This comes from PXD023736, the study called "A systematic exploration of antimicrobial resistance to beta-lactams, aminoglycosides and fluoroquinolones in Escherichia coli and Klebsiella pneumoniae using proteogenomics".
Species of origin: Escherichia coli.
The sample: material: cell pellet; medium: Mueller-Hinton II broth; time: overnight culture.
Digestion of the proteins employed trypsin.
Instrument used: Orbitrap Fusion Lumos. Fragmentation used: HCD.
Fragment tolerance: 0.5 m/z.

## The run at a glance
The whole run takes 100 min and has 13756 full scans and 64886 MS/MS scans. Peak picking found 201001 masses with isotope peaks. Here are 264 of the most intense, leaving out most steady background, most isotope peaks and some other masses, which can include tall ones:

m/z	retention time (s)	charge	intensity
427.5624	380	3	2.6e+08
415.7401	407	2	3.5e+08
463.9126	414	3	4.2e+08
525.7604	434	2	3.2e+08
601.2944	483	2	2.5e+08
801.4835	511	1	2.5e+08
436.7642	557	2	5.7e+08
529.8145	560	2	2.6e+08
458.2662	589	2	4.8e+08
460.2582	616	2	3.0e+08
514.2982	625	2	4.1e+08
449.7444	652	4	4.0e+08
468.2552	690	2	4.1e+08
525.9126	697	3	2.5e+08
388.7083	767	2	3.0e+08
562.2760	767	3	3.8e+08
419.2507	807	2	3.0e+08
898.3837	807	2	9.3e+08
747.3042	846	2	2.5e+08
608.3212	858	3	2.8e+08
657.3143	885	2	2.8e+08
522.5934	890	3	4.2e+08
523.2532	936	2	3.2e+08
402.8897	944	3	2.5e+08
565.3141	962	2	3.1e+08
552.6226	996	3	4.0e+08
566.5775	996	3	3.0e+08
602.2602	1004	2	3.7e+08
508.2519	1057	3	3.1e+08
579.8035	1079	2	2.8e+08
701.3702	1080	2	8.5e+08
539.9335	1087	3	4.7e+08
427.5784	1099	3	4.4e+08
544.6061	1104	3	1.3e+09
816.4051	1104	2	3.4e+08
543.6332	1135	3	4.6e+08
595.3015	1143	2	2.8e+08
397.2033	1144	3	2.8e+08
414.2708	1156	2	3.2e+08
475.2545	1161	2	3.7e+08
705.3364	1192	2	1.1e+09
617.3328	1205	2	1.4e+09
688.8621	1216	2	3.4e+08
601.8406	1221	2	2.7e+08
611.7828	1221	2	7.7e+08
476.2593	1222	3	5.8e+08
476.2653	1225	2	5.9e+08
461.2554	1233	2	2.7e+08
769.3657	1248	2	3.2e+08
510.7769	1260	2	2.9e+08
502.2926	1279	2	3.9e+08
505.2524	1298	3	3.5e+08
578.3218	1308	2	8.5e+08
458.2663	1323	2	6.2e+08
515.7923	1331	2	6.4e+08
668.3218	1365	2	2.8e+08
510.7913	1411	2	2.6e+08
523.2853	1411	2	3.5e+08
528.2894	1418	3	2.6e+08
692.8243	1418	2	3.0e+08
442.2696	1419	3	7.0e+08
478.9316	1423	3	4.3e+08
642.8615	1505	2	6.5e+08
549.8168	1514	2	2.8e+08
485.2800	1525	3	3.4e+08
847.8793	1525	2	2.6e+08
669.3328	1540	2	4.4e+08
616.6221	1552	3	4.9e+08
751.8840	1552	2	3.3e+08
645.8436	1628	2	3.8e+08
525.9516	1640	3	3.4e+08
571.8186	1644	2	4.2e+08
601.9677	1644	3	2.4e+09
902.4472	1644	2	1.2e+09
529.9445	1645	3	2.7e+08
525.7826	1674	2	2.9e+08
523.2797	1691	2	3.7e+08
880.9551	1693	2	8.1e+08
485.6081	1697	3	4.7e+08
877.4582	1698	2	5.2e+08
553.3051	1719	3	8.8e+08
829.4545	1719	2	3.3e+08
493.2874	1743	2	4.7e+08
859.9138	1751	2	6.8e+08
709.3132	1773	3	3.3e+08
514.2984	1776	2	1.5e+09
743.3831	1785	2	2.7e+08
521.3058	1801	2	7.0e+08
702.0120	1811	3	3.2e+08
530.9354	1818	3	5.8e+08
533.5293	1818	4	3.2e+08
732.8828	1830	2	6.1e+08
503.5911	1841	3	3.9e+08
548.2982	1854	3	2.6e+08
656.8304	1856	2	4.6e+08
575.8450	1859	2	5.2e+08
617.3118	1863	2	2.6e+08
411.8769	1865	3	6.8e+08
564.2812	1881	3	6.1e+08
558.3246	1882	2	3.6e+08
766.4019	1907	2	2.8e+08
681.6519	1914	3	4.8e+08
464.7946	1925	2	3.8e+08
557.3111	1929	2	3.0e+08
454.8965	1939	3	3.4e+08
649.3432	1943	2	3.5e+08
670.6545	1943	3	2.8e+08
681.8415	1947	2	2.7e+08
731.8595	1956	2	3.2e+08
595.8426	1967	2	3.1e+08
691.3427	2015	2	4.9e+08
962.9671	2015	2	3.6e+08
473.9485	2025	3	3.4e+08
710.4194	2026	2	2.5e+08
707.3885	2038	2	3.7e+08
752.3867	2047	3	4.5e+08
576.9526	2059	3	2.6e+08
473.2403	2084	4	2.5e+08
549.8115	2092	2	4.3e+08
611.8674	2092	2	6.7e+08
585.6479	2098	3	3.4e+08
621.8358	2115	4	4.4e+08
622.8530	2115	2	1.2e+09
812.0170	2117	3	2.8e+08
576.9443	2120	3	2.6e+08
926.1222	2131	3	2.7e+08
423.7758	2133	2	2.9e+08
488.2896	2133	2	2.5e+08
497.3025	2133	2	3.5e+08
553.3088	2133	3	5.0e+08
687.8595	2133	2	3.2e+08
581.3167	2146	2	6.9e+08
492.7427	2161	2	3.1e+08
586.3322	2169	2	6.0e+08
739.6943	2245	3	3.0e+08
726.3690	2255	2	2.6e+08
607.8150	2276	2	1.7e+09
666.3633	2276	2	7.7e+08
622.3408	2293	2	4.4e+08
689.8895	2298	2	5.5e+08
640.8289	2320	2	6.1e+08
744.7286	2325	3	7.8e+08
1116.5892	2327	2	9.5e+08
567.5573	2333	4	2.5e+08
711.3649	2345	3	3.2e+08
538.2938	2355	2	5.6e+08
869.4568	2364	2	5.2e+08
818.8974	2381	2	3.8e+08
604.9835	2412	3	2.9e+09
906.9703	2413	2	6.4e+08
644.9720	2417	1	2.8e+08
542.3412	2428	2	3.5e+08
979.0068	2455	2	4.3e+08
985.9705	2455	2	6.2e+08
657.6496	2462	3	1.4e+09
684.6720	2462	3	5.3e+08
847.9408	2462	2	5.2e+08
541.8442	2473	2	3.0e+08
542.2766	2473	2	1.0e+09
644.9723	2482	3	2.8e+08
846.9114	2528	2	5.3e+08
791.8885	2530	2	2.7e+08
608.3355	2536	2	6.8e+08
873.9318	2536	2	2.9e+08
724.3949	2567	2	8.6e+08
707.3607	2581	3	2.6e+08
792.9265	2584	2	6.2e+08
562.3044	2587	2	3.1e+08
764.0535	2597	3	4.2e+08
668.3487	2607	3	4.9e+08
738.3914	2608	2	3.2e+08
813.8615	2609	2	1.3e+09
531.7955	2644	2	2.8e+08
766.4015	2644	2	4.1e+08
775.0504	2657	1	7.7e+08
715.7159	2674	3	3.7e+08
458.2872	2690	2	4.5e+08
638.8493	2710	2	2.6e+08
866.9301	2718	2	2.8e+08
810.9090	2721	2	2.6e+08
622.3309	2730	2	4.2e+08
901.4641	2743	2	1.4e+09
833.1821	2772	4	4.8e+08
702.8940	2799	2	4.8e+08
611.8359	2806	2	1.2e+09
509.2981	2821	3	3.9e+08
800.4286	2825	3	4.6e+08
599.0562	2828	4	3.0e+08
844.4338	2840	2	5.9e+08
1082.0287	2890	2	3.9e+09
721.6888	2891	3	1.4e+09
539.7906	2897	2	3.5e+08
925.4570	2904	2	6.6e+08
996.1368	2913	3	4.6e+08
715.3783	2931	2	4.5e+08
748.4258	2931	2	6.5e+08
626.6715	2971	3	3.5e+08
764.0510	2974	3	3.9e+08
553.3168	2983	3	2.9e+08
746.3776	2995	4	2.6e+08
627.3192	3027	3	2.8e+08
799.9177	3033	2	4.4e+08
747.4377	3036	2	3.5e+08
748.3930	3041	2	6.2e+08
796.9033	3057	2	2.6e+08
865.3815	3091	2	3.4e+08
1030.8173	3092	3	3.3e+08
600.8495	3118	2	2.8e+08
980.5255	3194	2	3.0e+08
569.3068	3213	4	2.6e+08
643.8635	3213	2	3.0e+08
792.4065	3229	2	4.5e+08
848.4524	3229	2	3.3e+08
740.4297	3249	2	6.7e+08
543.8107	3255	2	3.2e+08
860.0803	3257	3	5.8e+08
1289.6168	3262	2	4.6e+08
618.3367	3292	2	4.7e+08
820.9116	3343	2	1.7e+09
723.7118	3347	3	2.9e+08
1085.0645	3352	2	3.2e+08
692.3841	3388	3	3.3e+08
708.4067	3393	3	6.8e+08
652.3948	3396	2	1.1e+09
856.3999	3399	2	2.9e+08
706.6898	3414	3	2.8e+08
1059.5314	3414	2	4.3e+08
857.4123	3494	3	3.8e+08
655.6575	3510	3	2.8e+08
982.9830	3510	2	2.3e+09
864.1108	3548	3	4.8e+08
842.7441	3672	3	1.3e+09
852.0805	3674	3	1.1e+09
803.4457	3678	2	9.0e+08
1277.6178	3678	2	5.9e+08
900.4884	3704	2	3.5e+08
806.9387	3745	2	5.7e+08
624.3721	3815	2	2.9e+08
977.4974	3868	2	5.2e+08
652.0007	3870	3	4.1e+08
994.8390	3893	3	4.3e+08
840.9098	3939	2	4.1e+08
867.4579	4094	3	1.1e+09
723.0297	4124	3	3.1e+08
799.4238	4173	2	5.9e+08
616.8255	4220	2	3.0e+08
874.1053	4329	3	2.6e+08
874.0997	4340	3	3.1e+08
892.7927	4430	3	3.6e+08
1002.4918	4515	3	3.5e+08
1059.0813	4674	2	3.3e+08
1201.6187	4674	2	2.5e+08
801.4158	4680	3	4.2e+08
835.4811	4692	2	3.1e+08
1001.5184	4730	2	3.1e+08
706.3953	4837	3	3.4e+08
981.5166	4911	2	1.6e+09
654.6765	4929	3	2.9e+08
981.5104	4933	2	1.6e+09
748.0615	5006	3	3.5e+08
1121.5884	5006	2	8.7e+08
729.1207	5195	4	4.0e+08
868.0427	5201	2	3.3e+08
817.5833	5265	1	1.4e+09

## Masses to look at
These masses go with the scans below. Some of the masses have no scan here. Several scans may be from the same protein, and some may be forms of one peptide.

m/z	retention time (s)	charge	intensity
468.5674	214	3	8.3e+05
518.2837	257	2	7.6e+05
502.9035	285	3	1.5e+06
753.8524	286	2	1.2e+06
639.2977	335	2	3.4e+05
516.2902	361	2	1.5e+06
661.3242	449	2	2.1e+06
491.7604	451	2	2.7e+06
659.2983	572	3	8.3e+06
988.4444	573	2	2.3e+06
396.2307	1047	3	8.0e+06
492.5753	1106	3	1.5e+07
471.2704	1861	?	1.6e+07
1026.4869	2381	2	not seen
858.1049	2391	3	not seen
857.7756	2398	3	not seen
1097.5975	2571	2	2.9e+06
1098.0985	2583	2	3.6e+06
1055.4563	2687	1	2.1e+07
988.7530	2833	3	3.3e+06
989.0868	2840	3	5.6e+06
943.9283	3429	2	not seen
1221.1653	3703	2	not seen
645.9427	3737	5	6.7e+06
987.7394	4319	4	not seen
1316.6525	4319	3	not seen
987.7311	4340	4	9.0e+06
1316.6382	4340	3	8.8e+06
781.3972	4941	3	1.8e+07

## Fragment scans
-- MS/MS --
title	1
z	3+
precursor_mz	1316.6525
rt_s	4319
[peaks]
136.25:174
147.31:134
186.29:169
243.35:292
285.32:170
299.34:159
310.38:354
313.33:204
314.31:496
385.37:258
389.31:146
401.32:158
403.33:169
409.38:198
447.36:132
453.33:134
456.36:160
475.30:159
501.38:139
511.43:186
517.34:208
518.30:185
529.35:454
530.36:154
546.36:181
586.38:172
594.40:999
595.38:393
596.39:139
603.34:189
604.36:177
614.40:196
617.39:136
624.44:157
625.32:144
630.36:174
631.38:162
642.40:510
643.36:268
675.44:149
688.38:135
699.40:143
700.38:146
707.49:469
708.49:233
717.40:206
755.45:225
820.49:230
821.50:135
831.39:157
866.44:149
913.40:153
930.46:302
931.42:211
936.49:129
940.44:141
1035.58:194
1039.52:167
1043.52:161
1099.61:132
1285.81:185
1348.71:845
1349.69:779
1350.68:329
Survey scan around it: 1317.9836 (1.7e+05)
Annotation: [(136.25, "imm Y"), (147.31, "y1"), (243.35, "b2"), (310.38, "y2"), (314.31, "b3"), (385.37, "b4"), (409.38, "y3"), (456.36, "b5"), (586.38, "b6-NH3"), (594.40, "y5"), (595.38, "y5 iso1"), (603.34, "b6"), (642.40, "b7-H2O"), (699.40, "b8-H2O"), (700.38, "b8-NH3"), (707.49, "y6"), (708.49, "y6 iso1"), (717.40, "b8"), (820.49, "y7"), (821.50, "y7 iso1"), (831.39, "b9"), (913.40, "b10-NH3"), (930.46, "b10"), (931.42, "b10 iso1"), (1035.58, "y9"), (1043.52, "b11 or y19^2+"), (1348.71, "y12"), (1349.69, "y12 iso1")]
Assignment: NQAAAM[Oxidation]GGNVIYGISSPSQGM[Oxidation]LSSFVPTDSQIIGQVYK
Reliability: 90%
Runners-up: -

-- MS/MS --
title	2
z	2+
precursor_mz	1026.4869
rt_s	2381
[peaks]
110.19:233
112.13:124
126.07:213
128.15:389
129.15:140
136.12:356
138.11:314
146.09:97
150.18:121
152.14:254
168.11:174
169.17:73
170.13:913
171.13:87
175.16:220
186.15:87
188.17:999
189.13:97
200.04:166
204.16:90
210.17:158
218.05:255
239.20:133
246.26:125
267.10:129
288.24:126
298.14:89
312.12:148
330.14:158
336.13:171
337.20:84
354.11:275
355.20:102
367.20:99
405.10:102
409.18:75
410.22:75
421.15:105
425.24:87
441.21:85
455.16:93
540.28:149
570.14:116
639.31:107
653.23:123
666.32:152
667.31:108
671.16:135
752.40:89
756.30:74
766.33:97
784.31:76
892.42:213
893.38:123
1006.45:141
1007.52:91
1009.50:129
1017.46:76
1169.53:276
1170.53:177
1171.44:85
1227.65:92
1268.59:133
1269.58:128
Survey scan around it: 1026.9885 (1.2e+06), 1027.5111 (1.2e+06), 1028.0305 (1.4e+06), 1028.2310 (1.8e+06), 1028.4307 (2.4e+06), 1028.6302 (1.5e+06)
Annotation: [(110.19, "imm H"), (136.12, "imm Y"), (175.16, "y1"), (336.13, "b3-H2O"), (354.11, "b3"), (425.24, "y3"), (455.16, "b4"), (570.14, "b5"), (653.23, "b6-H2O"), (666.32, "y6"), (671.16, "b6"), (756.30, "a7"), (766.33, "b7-H2O"), (784.31, "b7"), (892.42, "y8"), (893.38, "y8 iso1"), (1006.45, "y9"), (1007.52, "y9 iso1"), (1017.46, "prec-H2O^2+"), (1169.53, "y10"), (1170.53, "y10 iso1"), (1268.59, "y11"), (1269.58, "y11 iso1")]
Assignment: SEHTDTLVYNPEGALSYR
Reliability: 99%
Runners-up: -

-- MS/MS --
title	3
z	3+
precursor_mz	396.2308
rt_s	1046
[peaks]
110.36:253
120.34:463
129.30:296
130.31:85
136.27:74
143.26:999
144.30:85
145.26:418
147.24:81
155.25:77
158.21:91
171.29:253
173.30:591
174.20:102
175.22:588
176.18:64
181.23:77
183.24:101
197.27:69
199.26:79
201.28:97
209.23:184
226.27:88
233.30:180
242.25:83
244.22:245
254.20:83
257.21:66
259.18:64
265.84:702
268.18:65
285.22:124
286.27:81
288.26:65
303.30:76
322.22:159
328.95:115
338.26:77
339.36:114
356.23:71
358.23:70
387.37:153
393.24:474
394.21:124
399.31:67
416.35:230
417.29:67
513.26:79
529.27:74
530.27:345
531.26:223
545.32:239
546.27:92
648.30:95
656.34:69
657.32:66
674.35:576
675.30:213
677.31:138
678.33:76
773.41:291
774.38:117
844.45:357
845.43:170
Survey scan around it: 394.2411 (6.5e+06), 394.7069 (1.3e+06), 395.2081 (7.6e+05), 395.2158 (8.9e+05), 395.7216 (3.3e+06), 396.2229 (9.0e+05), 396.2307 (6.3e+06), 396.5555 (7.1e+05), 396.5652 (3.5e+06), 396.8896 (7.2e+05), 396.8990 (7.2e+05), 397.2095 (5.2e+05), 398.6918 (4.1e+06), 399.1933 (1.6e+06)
Annotation: -
Assignment: none found

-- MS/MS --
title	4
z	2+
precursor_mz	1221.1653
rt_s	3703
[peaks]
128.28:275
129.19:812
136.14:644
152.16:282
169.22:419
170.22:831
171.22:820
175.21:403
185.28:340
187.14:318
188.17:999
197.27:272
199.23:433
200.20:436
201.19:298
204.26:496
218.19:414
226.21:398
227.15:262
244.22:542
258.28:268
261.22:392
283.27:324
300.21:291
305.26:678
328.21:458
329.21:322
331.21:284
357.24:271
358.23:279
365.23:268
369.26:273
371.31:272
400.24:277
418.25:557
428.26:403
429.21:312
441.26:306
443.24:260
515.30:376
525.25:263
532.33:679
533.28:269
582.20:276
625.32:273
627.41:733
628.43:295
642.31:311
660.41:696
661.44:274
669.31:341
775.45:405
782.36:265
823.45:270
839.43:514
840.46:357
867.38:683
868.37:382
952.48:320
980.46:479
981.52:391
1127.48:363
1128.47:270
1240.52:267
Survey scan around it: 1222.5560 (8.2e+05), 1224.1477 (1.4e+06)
Annotation: [(129.19, "y1-H2O"), (199.23, "b2"), (204.26, "y2"), (258.28, "a3"), (305.26, "y3"), (400.24, "b5"), (418.25, "y4"), (532.33, "y5"), (533.28, "y5 iso1"), (660.41, "y6"), (661.44, "y6 iso1"), (775.45, "y7"), (839.43, "a9"), (867.38, "b9"), (868.37, "b9 iso1"), (952.48, "a10"), (980.46, "b10"), (1127.48, "b11"), (1128.47, "b11 iso1"), (1240.52, "b12")]
Assignment: VVSGGTDNHLFLVDLVDKNLTGK
Reliability: 90%
Runners-up: -

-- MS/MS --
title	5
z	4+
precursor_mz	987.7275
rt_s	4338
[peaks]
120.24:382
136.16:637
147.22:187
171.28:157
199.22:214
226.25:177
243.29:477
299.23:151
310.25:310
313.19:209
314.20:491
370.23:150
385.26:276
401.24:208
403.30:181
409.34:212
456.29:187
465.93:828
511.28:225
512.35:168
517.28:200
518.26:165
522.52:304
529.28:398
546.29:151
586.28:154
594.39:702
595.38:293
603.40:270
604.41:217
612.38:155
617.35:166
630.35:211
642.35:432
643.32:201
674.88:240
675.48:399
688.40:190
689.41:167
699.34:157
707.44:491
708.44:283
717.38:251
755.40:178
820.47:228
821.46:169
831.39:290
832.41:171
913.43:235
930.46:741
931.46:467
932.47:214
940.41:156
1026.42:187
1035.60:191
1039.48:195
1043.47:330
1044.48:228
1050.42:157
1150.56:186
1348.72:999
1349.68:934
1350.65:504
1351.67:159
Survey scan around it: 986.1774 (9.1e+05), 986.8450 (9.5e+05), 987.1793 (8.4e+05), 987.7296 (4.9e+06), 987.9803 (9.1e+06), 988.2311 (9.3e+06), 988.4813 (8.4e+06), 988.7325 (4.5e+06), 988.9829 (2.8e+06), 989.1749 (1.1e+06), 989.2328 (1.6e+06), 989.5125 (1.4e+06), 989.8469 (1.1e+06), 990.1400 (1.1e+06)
Same neutral mass as scan 1, in a different charge state and at about the same time. Recurring here: that scan's y1, y2, y3, y5, y6, y7, y9 and y12.
Annotation: [(120.24, "imm F"), (136.16, "imm Y"), (147.22, "y1"), (243.29, "b2"), (310.25, "y2"), (314.20, "b3"), (385.26, "b4"), (409.34, "y3"), (456.29, "b5"), (522.52, "b11^2+"), (586.28, "b6-NH3"), (594.39, "y5"), (595.38, "y5 iso1"), (603.40, "b6"), (642.35, "b7-H2O"), (674.88, "y12^2+"), (699.34, "b8-H2O"), (707.44, "y6"), (708.44, "y6 iso1"), (717.38, "b8"), (820.47, "y7"), (831.39, "b9"), (832.41, "b9 iso1"), (913.43, "b10-NH3"), (930.46, "b10"), (931.46, "b10 iso1"), (1035.60, "y9"), (1043.47, "b11 or y19^2+"), (1150.56, "y10"), (1348.72, "y12"), (1349.68, "y12 iso1")]
Assignment: NQAAAM[Oxidation]GGNVIYGISSPSQGM[Oxidation]LSSFVPTDSQIIGQVYK
Reliability: 90%
Runners-up: -

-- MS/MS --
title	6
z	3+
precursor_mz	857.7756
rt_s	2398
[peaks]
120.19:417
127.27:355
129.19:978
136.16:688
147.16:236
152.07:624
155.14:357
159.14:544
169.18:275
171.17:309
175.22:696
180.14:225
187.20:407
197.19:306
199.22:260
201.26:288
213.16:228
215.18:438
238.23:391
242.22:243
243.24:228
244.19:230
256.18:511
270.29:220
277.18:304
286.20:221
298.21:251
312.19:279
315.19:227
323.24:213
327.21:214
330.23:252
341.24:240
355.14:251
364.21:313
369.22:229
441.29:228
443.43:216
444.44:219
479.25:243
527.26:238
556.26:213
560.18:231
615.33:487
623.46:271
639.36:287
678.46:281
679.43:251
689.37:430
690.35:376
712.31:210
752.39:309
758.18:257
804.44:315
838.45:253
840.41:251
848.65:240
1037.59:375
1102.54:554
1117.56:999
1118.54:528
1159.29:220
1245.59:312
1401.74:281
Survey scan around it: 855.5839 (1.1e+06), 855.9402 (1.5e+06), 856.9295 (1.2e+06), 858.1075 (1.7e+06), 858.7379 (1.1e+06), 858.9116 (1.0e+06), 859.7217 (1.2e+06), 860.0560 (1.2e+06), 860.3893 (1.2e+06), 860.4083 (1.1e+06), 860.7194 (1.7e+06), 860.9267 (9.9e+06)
Annotation: [(127.27, "a2"), (152.07, "y2^2+"), (155.14, "b2"), (175.22, "y1"), (256.18, "b3"), (286.20, "y2-NH3"), (341.24, "a4"), (369.22, "b4"), (623.46, "y11^2+"), (689.37, "y6"), (758.18, "y14^2+"), (804.44, "y7"), (1037.59, "y19^2+"), (1102.54, "y20^2+"), (1117.56, "y10"), (1118.54, "y10 iso1"), (1245.59, "y11"), (1401.74, "y13")]
Assignment: GPTLEDAC[Carbamidomethyl]NVLGVKPTDDATTIKR
Reliability: 99%
Runners-up: -

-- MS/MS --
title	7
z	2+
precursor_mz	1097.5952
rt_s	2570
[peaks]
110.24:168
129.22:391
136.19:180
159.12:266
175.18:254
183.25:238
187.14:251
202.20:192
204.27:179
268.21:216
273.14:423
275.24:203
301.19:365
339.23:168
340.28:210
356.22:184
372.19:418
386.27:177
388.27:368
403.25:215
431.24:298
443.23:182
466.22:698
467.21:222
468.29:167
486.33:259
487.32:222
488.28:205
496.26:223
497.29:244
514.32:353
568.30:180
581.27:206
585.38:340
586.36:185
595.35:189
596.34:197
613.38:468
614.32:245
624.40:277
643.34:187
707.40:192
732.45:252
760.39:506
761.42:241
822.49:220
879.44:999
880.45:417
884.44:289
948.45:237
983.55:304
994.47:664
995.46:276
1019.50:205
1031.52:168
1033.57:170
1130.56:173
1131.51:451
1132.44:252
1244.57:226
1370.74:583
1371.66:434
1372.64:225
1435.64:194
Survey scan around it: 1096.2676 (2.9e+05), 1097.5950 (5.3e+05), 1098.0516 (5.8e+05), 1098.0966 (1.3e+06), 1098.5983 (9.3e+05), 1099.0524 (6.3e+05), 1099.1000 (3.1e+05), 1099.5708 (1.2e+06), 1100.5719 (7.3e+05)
Annotation: [(187.14, "y2-NH3"), (204.27, "y2"), (275.24, "y3"), (339.23, "b3-NH3"), (356.22, "b3"), (388.27, "y4"), (443.23, "b4"), (486.33, "a5"), (487.32, "y5"), (496.26, "b5-H2O"), (497.29, "b5-NH3"), (514.32, "b5"), (585.38, "a6"), (595.35, "b6-H2O"), (596.34, "b6-NH3"), (613.38, "b6"), (614.32, "b6 iso1"), (624.40, "y6"), (732.45, "a7"), (760.39, "b7"), (761.42, "b7 iso1"), (884.44, "y8"), (1033.57, "y21^2+")]
Assignment: KLNSAVFPGGQGGPLM[Oxidation]HVIAGK
Reliability: 99%
Runners-up: -

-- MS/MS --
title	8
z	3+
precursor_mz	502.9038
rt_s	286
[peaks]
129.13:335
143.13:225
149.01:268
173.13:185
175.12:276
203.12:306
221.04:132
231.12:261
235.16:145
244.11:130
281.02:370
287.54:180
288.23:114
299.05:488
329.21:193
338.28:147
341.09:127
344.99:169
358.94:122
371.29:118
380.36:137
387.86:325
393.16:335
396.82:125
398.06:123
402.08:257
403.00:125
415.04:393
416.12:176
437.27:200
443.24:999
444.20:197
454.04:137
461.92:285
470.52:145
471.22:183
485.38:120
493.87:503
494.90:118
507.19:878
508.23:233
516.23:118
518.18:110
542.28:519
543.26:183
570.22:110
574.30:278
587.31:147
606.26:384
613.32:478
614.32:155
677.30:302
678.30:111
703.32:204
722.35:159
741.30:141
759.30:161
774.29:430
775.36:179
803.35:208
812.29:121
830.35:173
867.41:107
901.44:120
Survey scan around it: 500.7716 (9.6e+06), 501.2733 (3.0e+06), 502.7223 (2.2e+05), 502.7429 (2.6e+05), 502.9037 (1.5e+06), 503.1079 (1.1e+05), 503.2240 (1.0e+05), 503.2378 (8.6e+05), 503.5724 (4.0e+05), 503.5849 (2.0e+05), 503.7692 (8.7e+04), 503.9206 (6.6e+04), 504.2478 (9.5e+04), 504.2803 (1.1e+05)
Annotation: [(175.12, "y1"), (371.29, "b8-H2O^2+"), (380.36, "b8^2+"), (393.16, "y3"), (507.19, "y4"), (508.23, "y4 iso1"), (516.23, "b5"), (570.22, "b6-NH3"), (587.31, "b6"), (606.26, "y5"), (677.30, "y6"), (678.30, "y6 iso1"), (741.30, "b8-H2O"), (759.30, "b8"), (812.29, "b9-H2O"), (830.35, "b9"), (901.44, "b10")]
Assignment: GDKNTADGAAVNAM[Oxidation]R
Reliability: 99%
Runners-up: -

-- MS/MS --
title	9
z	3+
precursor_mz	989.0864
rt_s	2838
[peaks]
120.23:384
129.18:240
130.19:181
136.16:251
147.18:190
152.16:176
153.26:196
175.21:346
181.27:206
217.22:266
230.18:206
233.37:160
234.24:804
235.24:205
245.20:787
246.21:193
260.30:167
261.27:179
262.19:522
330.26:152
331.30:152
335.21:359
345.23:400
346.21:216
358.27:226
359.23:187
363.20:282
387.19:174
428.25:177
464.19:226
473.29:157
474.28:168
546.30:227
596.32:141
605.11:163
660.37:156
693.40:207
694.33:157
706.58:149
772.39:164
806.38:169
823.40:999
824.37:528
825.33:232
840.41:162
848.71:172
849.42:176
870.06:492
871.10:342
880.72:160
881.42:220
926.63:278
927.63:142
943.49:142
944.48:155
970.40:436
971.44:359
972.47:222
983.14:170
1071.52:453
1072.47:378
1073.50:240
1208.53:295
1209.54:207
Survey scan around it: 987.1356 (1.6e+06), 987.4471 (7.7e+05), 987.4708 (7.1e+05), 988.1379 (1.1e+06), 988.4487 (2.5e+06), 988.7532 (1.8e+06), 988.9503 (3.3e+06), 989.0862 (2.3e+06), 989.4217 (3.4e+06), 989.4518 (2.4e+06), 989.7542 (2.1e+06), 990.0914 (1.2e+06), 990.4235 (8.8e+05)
Annotation: [(120.23, "imm F"), (136.16, "imm Y"), (175.21, "y1"), (234.24, "a2"), (262.19, "b2"), (335.21, "y2"), (345.23, "b3-H2O"), (363.20, "b3"), (464.19, "y3"), (473.29, "b4-H2O"), (546.30, "y4-NH3"), (823.40, "y6"), (824.37, "y6 iso1"), (870.06, "y15^2+"), (926.63, "y16^2+"), (970.40, "y7"), (1071.52, "y8"), (1072.47, "y8 iso1"), (1208.53, "y9")]
Assignment: NFTQC[Carbamidomethyl]DSM[Oxidation]LIGANC[Carbamidomethyl]GAHTFPYVEC[Carbamidomethyl]R selected as M+1
Reliability: 50%
Runners-up: NFTQC[Carbamidomethyl]DSM[Oxidation]LIGAN[Deamidated]C[Carbamidomethyl]GAHTFPYVEC[Carbamidomethyl]R (25%); NFTQ[Deamidated]C[Carbamidomethyl]DSM[Oxidation]LIGANC[Carbamidomethyl]GAHTFPYVEC[Carbamidomethyl]R (5%); something else (20%)

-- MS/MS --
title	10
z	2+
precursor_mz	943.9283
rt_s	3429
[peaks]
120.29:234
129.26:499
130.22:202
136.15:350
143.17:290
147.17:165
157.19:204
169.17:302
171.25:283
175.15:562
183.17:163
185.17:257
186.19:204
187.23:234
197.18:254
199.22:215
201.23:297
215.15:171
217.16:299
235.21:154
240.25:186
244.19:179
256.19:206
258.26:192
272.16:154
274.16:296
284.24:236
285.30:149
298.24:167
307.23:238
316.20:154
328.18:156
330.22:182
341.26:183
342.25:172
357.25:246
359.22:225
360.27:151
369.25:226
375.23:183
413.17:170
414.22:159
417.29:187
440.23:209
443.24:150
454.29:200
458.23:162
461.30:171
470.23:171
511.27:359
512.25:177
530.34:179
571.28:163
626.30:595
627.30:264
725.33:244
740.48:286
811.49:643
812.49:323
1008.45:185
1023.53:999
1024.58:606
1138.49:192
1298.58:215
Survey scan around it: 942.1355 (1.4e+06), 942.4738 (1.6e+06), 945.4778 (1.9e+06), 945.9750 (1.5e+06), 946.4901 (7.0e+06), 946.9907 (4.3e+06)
Annotation: [(129.26, "y1-H2O"), (143.17, "a2"), (147.17, "y1"), (171.25, "b2"), (240.25, "b3-H2O"), (258.26, "b3"), (307.23, "y2"), (359.22, "a4"), (369.25, "b4-H2O"), (454.29, "y3"), (511.27, "y4"), (626.30, "y5"), (627.30, "y5 iso1"), (725.33, "y6")]
Assignment: GISEEDAISM[Oxidation]IVN[Deamidated]GFC[Carbamidomethyl]K
Reliability: 98%
Runners-up: -

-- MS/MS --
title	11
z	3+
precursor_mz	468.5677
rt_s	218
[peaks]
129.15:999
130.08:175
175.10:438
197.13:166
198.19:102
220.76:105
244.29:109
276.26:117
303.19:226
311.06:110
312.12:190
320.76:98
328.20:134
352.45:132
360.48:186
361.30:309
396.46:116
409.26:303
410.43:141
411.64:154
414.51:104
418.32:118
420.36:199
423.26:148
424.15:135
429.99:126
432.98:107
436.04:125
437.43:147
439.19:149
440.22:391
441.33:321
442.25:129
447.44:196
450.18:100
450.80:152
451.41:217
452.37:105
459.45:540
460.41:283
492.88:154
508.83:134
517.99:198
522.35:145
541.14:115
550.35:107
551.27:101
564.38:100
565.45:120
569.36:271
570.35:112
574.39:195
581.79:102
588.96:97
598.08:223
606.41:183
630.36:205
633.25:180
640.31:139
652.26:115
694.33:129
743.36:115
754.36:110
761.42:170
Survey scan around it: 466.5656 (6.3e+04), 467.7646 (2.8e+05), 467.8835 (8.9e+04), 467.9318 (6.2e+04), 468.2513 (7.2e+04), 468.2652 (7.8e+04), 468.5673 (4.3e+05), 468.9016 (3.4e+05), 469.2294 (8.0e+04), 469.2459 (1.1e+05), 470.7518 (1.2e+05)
Annotation: [(129.15, "y1-H2O"), (303.19, "y2"), (320.76, "y5^2+"), (328.20, "a3"), (409.26, "b7-H2O^2+"), (418.32, "b7^2+"), (440.22, "y3"), (451.41, "y7^2+"), (569.36, "y4"), (570.35, "y4 iso1"), (581.79, "y9^2+"), (640.31, "y5"), (754.36, "y6")]
Assignment: KLNM[Oxidation]M[Oxidation]NAEHRK
Reliability: 99%
Runners-up: -

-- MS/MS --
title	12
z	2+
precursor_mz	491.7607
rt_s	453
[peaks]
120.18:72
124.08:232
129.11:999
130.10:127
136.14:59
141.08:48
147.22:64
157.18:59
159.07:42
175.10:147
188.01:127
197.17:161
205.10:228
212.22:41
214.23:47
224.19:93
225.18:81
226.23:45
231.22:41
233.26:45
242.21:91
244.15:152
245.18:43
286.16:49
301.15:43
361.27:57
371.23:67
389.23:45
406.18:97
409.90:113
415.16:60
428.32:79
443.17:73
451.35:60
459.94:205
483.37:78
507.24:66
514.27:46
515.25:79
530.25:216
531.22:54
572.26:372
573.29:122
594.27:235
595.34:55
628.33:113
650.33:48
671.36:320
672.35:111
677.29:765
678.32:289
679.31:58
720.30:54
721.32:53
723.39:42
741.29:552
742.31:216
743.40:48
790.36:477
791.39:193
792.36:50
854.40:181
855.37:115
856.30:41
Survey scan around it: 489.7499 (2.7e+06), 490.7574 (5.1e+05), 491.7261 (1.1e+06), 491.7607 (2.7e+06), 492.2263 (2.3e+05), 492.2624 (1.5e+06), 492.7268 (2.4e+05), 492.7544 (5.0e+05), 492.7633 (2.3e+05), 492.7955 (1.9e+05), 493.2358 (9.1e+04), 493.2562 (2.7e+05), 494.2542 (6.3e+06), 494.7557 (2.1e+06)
Annotation: [(120.18, "imm F"), (157.18, "y1-H2O"), (175.10, "y1"), (214.23, "a2"), (224.19, "b2-H2O"), (242.21, "b2"), (286.16, "y2-NH3"), (361.27, "a3"), (389.23, "b3"), (507.24, "y4"), (515.25, "b5-H2O"), (594.27, "y5"), (595.34, "y5 iso1"), (723.39, "y6-H2O"), (741.29, "y6"), (742.31, "y6 iso1"), (790.36, "b7-H2O"), (854.40, "y7"), (855.37, "y7 iso1")]
Assignment: KLFSGM[Oxidation]QR
Reliability: 99%
Runners-up: -

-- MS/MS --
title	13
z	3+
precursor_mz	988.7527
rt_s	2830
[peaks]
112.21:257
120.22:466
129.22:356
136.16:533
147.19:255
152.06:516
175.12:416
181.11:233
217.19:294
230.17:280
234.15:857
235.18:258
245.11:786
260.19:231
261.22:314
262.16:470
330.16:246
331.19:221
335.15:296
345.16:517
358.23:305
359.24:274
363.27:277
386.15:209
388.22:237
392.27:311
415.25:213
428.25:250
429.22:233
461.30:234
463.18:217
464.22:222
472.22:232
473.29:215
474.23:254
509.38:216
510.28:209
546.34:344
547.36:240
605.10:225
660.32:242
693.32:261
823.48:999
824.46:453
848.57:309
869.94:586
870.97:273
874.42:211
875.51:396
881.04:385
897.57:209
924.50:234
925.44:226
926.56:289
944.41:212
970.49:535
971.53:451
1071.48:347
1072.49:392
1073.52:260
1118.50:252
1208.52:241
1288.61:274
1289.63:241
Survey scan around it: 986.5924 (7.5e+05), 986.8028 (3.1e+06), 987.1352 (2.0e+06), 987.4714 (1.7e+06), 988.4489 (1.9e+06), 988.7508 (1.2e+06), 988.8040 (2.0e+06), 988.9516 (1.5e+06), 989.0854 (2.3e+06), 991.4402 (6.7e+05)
Annotation: [(120.22, "imm F"), (136.16, "imm Y"), (175.12, "y1"), (234.15, "a2"), (245.11, "b2-NH3"), (262.16, "b2"), (335.15, "y2"), (345.16, "b3-H2O"), (363.27, "b3"), (464.22, "y3"), (474.23, "b4-NH3"), (823.48, "y6"), (824.46, "y6 iso1"), (869.94, "y15^2+"), (926.56, "y16^2+"), (970.49, "y7"), (1071.48, "y8"), (1208.52, "y9 or b10-H2O")]
Assignment: NFTQC[Carbamidomethyl]DSM[Oxidation]LIGANC[Carbamidomethyl]GAHTFPYVEC[Carbamidomethyl]R
Reliability: 90%
Runners-up: -

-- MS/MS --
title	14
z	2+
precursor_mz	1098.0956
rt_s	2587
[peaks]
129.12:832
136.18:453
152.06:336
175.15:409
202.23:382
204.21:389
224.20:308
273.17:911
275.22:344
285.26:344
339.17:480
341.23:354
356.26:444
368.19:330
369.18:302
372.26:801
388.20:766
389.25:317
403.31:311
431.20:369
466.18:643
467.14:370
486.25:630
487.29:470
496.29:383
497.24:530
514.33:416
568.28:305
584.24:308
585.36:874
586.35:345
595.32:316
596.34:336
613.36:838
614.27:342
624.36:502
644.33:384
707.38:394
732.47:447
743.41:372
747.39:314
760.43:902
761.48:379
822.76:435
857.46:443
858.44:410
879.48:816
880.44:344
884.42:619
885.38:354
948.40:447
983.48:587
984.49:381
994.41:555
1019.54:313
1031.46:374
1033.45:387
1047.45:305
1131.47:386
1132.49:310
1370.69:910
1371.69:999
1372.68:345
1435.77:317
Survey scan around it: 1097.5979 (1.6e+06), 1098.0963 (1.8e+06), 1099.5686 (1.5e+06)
Annotation: [(129.12, "y1-H2O"), (204.21, "y2"), (224.20, "b2-H2O"), (275.22, "y3"), (339.17, "b3-NH3"), (356.26, "b3"), (388.20, "y4"), (496.29, "b5-H2O"), (497.24, "b5-NH3"), (514.33, "b5"), (595.32, "b6-H2O"), (596.34, "b6-NH3"), (613.36, "b6"), (614.27, "b6 iso1"), (624.36, "y6"), (743.41, "b7-NH3"), (760.43, "b7"), (761.48, "b7 iso1"), (857.46, "b8"), (884.42, "y8"), (885.38, "y8 iso1")]
Assignment: KLNSAVFPGGQGGPLM[Oxidation]HVIAGK selected as M+1
Reliability: 98%
Runners-up: -

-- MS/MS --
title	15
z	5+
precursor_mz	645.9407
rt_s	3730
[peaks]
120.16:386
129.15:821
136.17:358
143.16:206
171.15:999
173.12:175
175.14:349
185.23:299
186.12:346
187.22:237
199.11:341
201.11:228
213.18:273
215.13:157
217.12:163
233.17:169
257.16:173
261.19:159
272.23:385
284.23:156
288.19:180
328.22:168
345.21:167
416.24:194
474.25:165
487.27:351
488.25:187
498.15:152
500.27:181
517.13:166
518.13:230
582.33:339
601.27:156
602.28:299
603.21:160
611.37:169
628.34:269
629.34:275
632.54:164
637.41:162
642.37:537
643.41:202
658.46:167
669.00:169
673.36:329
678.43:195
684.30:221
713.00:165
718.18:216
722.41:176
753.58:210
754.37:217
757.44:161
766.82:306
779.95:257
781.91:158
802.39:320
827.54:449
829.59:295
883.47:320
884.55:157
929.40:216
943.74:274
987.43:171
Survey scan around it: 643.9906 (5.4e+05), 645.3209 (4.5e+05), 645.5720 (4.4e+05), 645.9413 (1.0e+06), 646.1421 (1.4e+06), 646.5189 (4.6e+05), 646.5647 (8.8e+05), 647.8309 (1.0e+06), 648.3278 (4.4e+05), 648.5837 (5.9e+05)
Annotation: [(120.16, "imm F"), (171.15, "a2"), (173.12, "y3^2+"), (175.14, "y1"), (199.11, "b2"), (215.13, "y2-NH3"), (328.22, "y3-NH3"), (345.21, "y3"), (416.24, "y4"), (487.27, "y5"), (601.27, "y12^2+"), (602.28, "y6"), (642.37, "prec-H2O^5+"), (658.46, "y13^2+"), (673.36, "y7"), (722.41, "y14^2+"), (779.95, "y15^2+"), (802.39, "y8"), (829.59, "y16^2+"), (943.74, "y18^2+"), (987.43, "y10")]
Assignment: VVSGGTDN[Deamidated]HLFLVDLVDKNLTGKEADAALGR
Reliability: 60%
Runners-up: VVSGGTDNHLFLVDLVDKNLTGKEADAALGR selected as M+1 (20%); something else (20%)

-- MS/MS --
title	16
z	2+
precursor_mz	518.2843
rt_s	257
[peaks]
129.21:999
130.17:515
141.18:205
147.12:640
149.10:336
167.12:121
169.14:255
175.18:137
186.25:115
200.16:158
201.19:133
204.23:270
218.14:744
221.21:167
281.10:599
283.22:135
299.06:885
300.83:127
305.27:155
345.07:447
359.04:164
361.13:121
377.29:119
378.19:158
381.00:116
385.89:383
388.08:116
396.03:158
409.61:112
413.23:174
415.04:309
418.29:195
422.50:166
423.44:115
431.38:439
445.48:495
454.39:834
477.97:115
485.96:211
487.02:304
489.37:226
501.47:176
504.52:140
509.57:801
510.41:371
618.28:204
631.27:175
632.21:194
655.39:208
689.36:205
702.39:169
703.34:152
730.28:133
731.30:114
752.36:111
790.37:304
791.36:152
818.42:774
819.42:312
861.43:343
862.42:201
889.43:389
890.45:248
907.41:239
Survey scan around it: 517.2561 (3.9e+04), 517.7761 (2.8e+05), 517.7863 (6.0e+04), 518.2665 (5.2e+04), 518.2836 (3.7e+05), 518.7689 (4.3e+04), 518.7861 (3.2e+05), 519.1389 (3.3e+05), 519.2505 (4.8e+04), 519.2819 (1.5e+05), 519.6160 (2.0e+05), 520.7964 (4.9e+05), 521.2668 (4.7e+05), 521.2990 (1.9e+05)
Annotation: [(129.21, "a1"), (147.12, "y1"), (186.25, "a2"), (200.16, "y2-H2O"), (218.14, "y2"), (361.13, "b3"), (418.29, "y4"), (489.37, "b4"), (509.57, "prec-H2O^2+"), (618.28, "b5"), (689.36, "b6"), (818.42, "b7"), (819.42, "b7 iso1"), (889.43, "b8"), (890.45, "b8 iso1")]
Assignment: RGFKEAEAK
Reliability: 99%
Runners-up: -

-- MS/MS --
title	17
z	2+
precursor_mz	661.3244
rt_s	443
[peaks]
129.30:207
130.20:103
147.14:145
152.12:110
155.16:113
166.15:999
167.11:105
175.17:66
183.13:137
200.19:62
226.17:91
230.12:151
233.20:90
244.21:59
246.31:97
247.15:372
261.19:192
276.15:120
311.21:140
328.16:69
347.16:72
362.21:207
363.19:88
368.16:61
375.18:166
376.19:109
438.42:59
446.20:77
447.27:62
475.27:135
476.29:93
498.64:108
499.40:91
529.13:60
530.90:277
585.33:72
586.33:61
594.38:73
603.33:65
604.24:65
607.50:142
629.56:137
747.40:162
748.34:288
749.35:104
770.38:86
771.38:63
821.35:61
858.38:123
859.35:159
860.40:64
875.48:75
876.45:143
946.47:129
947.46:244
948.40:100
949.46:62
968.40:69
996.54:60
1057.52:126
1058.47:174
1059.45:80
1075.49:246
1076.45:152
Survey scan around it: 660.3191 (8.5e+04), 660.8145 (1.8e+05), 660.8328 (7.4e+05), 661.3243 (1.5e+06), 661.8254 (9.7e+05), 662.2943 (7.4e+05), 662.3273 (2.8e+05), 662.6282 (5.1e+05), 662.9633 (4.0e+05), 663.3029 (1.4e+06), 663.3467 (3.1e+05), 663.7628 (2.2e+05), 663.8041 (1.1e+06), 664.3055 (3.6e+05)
Annotation: [(147.14, "y1"), (244.21, "y2-NH3"), (247.15, "b2"), (261.19, "y2"), (347.16, "a3"), (362.21, "y3"), (375.18, "b3"), (446.20, "b4"), (475.27, "y4"), (585.33, "y5-H2O"), (603.33, "y5"), (604.24, "a6"), (747.40, "y7"), (876.45, "y8"), (947.46, "y9"), (948.40, "y9 iso1"), (1057.52, "y10-H2O"), (1058.47, "y10-NH3"), (1059.45, "y10-NH3 iso1"), (1075.49, "y10"), (1076.45, "y10 iso1")]
Assignment: VM[Oxidation]QAQ[Deamidated]GSQLTNK
Reliability: 45%
Runners-up: VM[Oxidation]QAQGSQ[Deamidated]LTNK (25%); VM[Oxidation]Q[Deamidated]AQGSQLTNK (15%); something else (15%)
The site of the modification is ambiguous.

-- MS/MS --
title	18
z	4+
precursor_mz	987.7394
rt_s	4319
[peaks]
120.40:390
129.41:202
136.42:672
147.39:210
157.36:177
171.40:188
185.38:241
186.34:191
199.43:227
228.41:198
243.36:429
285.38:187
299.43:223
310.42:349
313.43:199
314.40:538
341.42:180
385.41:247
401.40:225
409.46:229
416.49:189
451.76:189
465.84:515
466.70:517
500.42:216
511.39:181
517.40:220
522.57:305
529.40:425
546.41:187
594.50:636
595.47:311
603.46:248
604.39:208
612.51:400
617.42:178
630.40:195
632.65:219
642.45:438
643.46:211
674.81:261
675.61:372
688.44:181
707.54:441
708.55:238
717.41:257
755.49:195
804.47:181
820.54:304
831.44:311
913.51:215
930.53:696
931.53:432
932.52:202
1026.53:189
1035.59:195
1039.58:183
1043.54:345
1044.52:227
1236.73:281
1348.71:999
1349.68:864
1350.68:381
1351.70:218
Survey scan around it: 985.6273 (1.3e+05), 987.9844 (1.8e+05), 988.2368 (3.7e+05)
Same neutral mass as scan 1, at another charge and at about the same time. Recurring here: that scan's y1, y2, y3, y5, y6, y7, y9 and y12.
Annotation: [(120.40, "imm F"), (136.42, "imm Y"), (147.39, "y1"), (243.36, "b2"), (310.42, "y2"), (314.40, "b3"), (385.41, "b4"), (409.46, "y3"), (416.49, "b9^2+"), (594.50, "y5"), (595.47, "y5 iso1"), (603.46, "b6"), (642.45, "b7-H2O"), (643.46, "b7-H2O iso1"), (707.54, "y6"), (708.55, "y6 iso1"), (717.41, "b8"), (820.54, "y7"), (831.44, "b9"), (913.51, "b10-NH3"), (930.53, "b10"), (931.53, "b10 iso1"), (1026.53, "b11-NH3"), (1035.59, "y9"), (1043.54, "b11 or y19^2+"), (1348.71, "y12"), (1349.68, "y12 iso1")]
Assignment: NQAAAM[Oxidation]GGNVIYGISSPSQGM[Oxidation]LSSFVPTDSQIIGQVYK
Reliability: 90%
Runners-up: -

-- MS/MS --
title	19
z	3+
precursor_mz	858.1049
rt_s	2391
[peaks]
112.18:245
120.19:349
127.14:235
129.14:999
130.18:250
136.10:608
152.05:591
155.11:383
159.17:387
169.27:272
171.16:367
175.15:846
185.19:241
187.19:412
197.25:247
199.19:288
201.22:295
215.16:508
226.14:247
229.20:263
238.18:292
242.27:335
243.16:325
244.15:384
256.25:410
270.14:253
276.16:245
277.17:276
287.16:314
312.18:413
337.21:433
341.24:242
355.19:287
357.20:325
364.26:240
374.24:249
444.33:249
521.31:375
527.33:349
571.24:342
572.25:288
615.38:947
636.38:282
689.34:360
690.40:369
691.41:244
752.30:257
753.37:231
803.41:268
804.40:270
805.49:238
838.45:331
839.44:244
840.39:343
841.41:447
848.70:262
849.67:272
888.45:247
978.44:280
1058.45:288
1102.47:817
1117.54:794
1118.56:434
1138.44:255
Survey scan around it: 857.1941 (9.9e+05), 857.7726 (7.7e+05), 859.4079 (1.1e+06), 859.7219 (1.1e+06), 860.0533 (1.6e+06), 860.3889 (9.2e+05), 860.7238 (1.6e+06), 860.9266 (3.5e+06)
Relative to scan 6, the neutral mass is about 0.99 Da heavier. The peaks in common include that scan's b2, b3, y1, y6, y7, y10 and y20^2+.
Annotation: [(127.14, "a2"), (155.11, "b2"), (175.15, "y1"), (238.18, "b3-H2O"), (256.25, "b3"), (341.24, "a4"), (689.34, "y6"), (804.40, "y7"), (978.44, "b19^2+"), (1058.45, "b10"), (1102.47, "y20^2+"), (1117.54, "y10"), (1118.56, "y10 iso1")]
Assignment: GPTLEDAC[Carbamidomethyl]N[Deamidated]VLGVKPTDDATTIKR
Reliability: 60%
Runners-up: GPTLEDAC[Carbamidomethyl]NVLGVKPTDDATTIKR selected as M+1 (10%); something else (30%)
The 1 Da shift has two readings: isotope or deamidation.

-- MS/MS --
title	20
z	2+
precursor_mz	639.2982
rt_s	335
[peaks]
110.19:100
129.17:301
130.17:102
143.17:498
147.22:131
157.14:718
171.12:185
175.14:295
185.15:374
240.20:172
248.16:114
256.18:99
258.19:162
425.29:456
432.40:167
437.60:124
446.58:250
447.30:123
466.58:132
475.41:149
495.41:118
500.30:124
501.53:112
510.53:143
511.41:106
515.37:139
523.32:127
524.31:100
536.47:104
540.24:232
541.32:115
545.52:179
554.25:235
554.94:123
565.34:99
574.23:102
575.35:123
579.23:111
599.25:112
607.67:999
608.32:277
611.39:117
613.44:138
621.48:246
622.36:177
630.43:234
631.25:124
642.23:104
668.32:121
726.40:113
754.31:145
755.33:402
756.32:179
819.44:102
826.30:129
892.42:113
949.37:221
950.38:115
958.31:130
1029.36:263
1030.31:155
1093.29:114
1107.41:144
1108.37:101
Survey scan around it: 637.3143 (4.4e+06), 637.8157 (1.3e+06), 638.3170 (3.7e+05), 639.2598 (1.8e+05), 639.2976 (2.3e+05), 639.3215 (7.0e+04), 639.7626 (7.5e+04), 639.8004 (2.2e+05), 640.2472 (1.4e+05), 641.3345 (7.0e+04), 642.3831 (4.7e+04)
Annotation: [(110.19, "imm H"), (143.17, "a2"), (157.14, "y1-H2O"), (171.12, "b2"), (175.14, "y1"), (240.20, "b3-H2O"), (258.19, "b3"), (425.29, "y3"), (475.41, "y8^2+"), (523.32, "b6"), (540.24, "y4"), (554.25, "y10^2+"), (630.43, "prec-H2O^2+"), (668.32, "y5"), (755.33, "y6"), (756.32, "y6 iso1"), (892.42, "y7"), (949.37, "y8"), (950.38, "y8 iso1"), (1107.41, "y10"), (1108.37, "y10 iso1")]
Assignment: GISAGHSQN[Deamidated]SYR
Reliability: 98%
Runners-up: -

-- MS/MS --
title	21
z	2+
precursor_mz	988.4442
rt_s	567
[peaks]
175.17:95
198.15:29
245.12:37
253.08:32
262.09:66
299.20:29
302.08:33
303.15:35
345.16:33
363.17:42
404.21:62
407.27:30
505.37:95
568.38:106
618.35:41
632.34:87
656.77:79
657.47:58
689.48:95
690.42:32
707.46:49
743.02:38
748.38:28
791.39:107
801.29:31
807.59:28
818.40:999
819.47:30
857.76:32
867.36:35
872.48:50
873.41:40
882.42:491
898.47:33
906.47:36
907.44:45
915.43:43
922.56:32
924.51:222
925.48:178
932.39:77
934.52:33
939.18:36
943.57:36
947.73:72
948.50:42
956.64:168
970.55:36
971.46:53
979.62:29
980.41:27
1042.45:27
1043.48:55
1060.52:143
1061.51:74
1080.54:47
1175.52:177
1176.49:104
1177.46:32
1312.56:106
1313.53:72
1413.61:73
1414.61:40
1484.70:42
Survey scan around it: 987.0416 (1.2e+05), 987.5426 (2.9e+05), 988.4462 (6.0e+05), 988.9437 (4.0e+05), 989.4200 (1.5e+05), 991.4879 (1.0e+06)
Annotation: [(175.17, "y1"), (245.12, "b2-NH3"), (262.09, "b2"), (303.15, "y3"), (345.16, "b3-H2O"), (363.17, "b3"), (404.21, "y4"), (505.37, "y5"), (618.35, "y6"), (656.77, "y12^2+"), (689.48, "y7"), (690.42, "y7 iso1"), (707.46, "y13^2+"), (743.02, "y14^2+"), (801.29, "b7"), (818.40, "y8"), (819.47, "y8 iso1"), (898.47, "b8-H2O"), (932.39, "y9"), (1042.45, "y10-H2O"), (1043.48, "y10-NH3"), (1060.52, "y10"), (1061.51, "y10 iso1"), (1175.52, "y11"), (1176.49, "y11 iso1"), (1312.56, "y12"), (1313.53, "y12 iso1"), (1413.61, "y13"), (1414.61, "y13 iso1"), (1484.70, "y14")]
Assignment: M[Oxidation]NTEATHDQNEALTTGAR
Reliability: 99%
Runners-up: -

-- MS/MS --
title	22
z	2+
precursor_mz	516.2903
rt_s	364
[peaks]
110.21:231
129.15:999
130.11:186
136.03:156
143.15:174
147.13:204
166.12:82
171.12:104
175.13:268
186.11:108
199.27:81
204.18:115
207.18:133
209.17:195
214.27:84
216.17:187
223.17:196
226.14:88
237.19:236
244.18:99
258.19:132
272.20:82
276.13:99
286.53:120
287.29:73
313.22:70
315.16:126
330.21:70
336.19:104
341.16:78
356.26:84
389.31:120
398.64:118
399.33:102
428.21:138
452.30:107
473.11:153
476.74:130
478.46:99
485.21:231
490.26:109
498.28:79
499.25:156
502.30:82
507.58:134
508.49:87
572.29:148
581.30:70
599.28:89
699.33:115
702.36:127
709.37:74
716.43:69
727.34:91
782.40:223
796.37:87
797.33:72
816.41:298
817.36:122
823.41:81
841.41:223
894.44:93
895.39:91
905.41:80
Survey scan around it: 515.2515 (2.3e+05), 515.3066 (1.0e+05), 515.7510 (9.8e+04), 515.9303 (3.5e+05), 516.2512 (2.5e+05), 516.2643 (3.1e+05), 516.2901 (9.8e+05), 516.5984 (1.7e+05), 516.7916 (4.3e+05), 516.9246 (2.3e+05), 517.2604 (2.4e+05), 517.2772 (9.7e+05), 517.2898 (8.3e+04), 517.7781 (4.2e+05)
Annotation: [(129.15, "y1-H2O"), (147.13, "y1"), (216.17, "b2"), (276.13, "y2"), (313.22, "b3-NH3"), (330.21, "b3"), (389.31, "y3"), (502.30, "y4"), (507.58, "prec-H2O^2+"), (702.36, "y6"), (816.41, "y7"), (817.36, "y7 iso1")]
Assignment: SKNAELIEK
Reliability: 99%
Runners-up: -

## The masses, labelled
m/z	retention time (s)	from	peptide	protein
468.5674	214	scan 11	KLNM[Oxidation]M[Oxidation]NAEHRK	yggX
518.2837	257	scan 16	RGFKEAEAK	glyA
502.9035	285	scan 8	GDKNTADGAAVNAM[Oxidation]R	glpX
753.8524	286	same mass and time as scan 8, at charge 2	GDKNTADGAAVNAM[Oxidation]R	glpX
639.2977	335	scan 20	GISAGHSQN[Deamidated]SYR	sufB
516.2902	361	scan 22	SKNAELIEK	lptC
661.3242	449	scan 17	VM[Oxidation]QAQ[Deamidated]GSQLTNK (site uncertain)	glyA
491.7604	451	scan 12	KLFSGM[Oxidation]QR	rodZ
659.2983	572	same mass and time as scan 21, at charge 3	M[Oxidation]NTEATHDQNEALTTGAR	rodZ
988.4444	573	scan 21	M[Oxidation]NTEATHDQNEALTTGAR	rodZ
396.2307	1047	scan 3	unknown	-
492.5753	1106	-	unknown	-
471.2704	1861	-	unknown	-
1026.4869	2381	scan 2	SEHTDTLVYNPEGALSYR	lptC
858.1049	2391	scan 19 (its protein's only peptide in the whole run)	GPTLEDAC[Carbamidomethyl]N[Deamidated]VLGVKPTDDATTIKR (uncertain)	djlA, if the peptide is right (rests on one peptide)
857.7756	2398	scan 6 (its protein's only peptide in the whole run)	GPTLEDAC[Carbamidomethyl]NVLGVKPTDDATTIKR	djlA (rests on one peptide)
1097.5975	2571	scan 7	KLNSAVFPGGQGGPLM[Oxidation]HVIAGK	glyA
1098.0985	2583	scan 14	KLNSAVFPGGQGGPLM[Oxidation]HVIAGK selected as M+1	glyA
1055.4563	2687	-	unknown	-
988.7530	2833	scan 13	NFTQC[Carbamidomethyl]DSM[Oxidation]LIGANC[Carbamidomethyl]GAHTFPYVEC[Carbamidomethyl]R	sufB
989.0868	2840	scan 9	NFTQC[Carbamidomethyl]DSM[Oxidation]LIGANC[Carbamidomethyl]GAHTFPYVEC[Carbamidomethyl]R selected as M+1 (uncertain)	sufB, if the peptide is right
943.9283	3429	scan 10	GISEEDAISM[Oxidation]IVN[Deamidated]GFC[Carbamidomethyl]K	sufB
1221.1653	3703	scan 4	VVSGGTDNHLFLVDLVDKNLTGK	glyA
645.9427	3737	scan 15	VVSGGTDN[Deamidated]HLFLVDLVDKNLTGKEADAALGR (uncertain)	glyA, if the peptide is right
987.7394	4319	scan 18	NQAAAM[Oxidation]GGNVIYGISSPSQGM[Oxidation]LSSFVPTDSQIIGQVYK	yjeI
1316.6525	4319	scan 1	NQAAAM[Oxidation]GGNVIYGISSPSQGM[Oxidation]LSSFVPTDSQIIGQVYK	yjeI
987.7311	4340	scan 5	NQAAAM[Oxidation]GGNVIYGISSPSQGM[Oxidation]LSSFVPTDSQIIGQVYK	yjeI
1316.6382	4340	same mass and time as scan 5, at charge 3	NQAAAM[Oxidation]GGNVIYGISSPSQGM[Oxidation]LSSFVPTDSQIIGQVYK	yjeI
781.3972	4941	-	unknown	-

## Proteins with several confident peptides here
- Scans 2 and 22: 2 peptides of Lipopolysaccharide export system protein LptC (lptC, P0ADW1). These scans cover residues 44-61 and 169-177 of its 191 residues.
- Scans 4, 7, 14, 16 and 17: 4 peptides of Serine hydroxymethyltransferase (glyA, P0A825). These scans cover residues 43-54, 251-272, 309-331 and 372-380 of its 417 residues. Scan 15 may belong here too.
- Scans 10, 13 and 20: 3 peptides of Iron-sulfur cluster assembly protein SufB (sufB, P77522). These scans cover residues 376-387, 401-425 and 452-468 of its 495 residues. Scan 9 may belong here too.
- Scans 12 and 21: 2 peptides of Cytoskeleton protein RodZ (rodZ, Q7ABM8). These scans cover residues 1-18 and 274-281 of its 337 residues.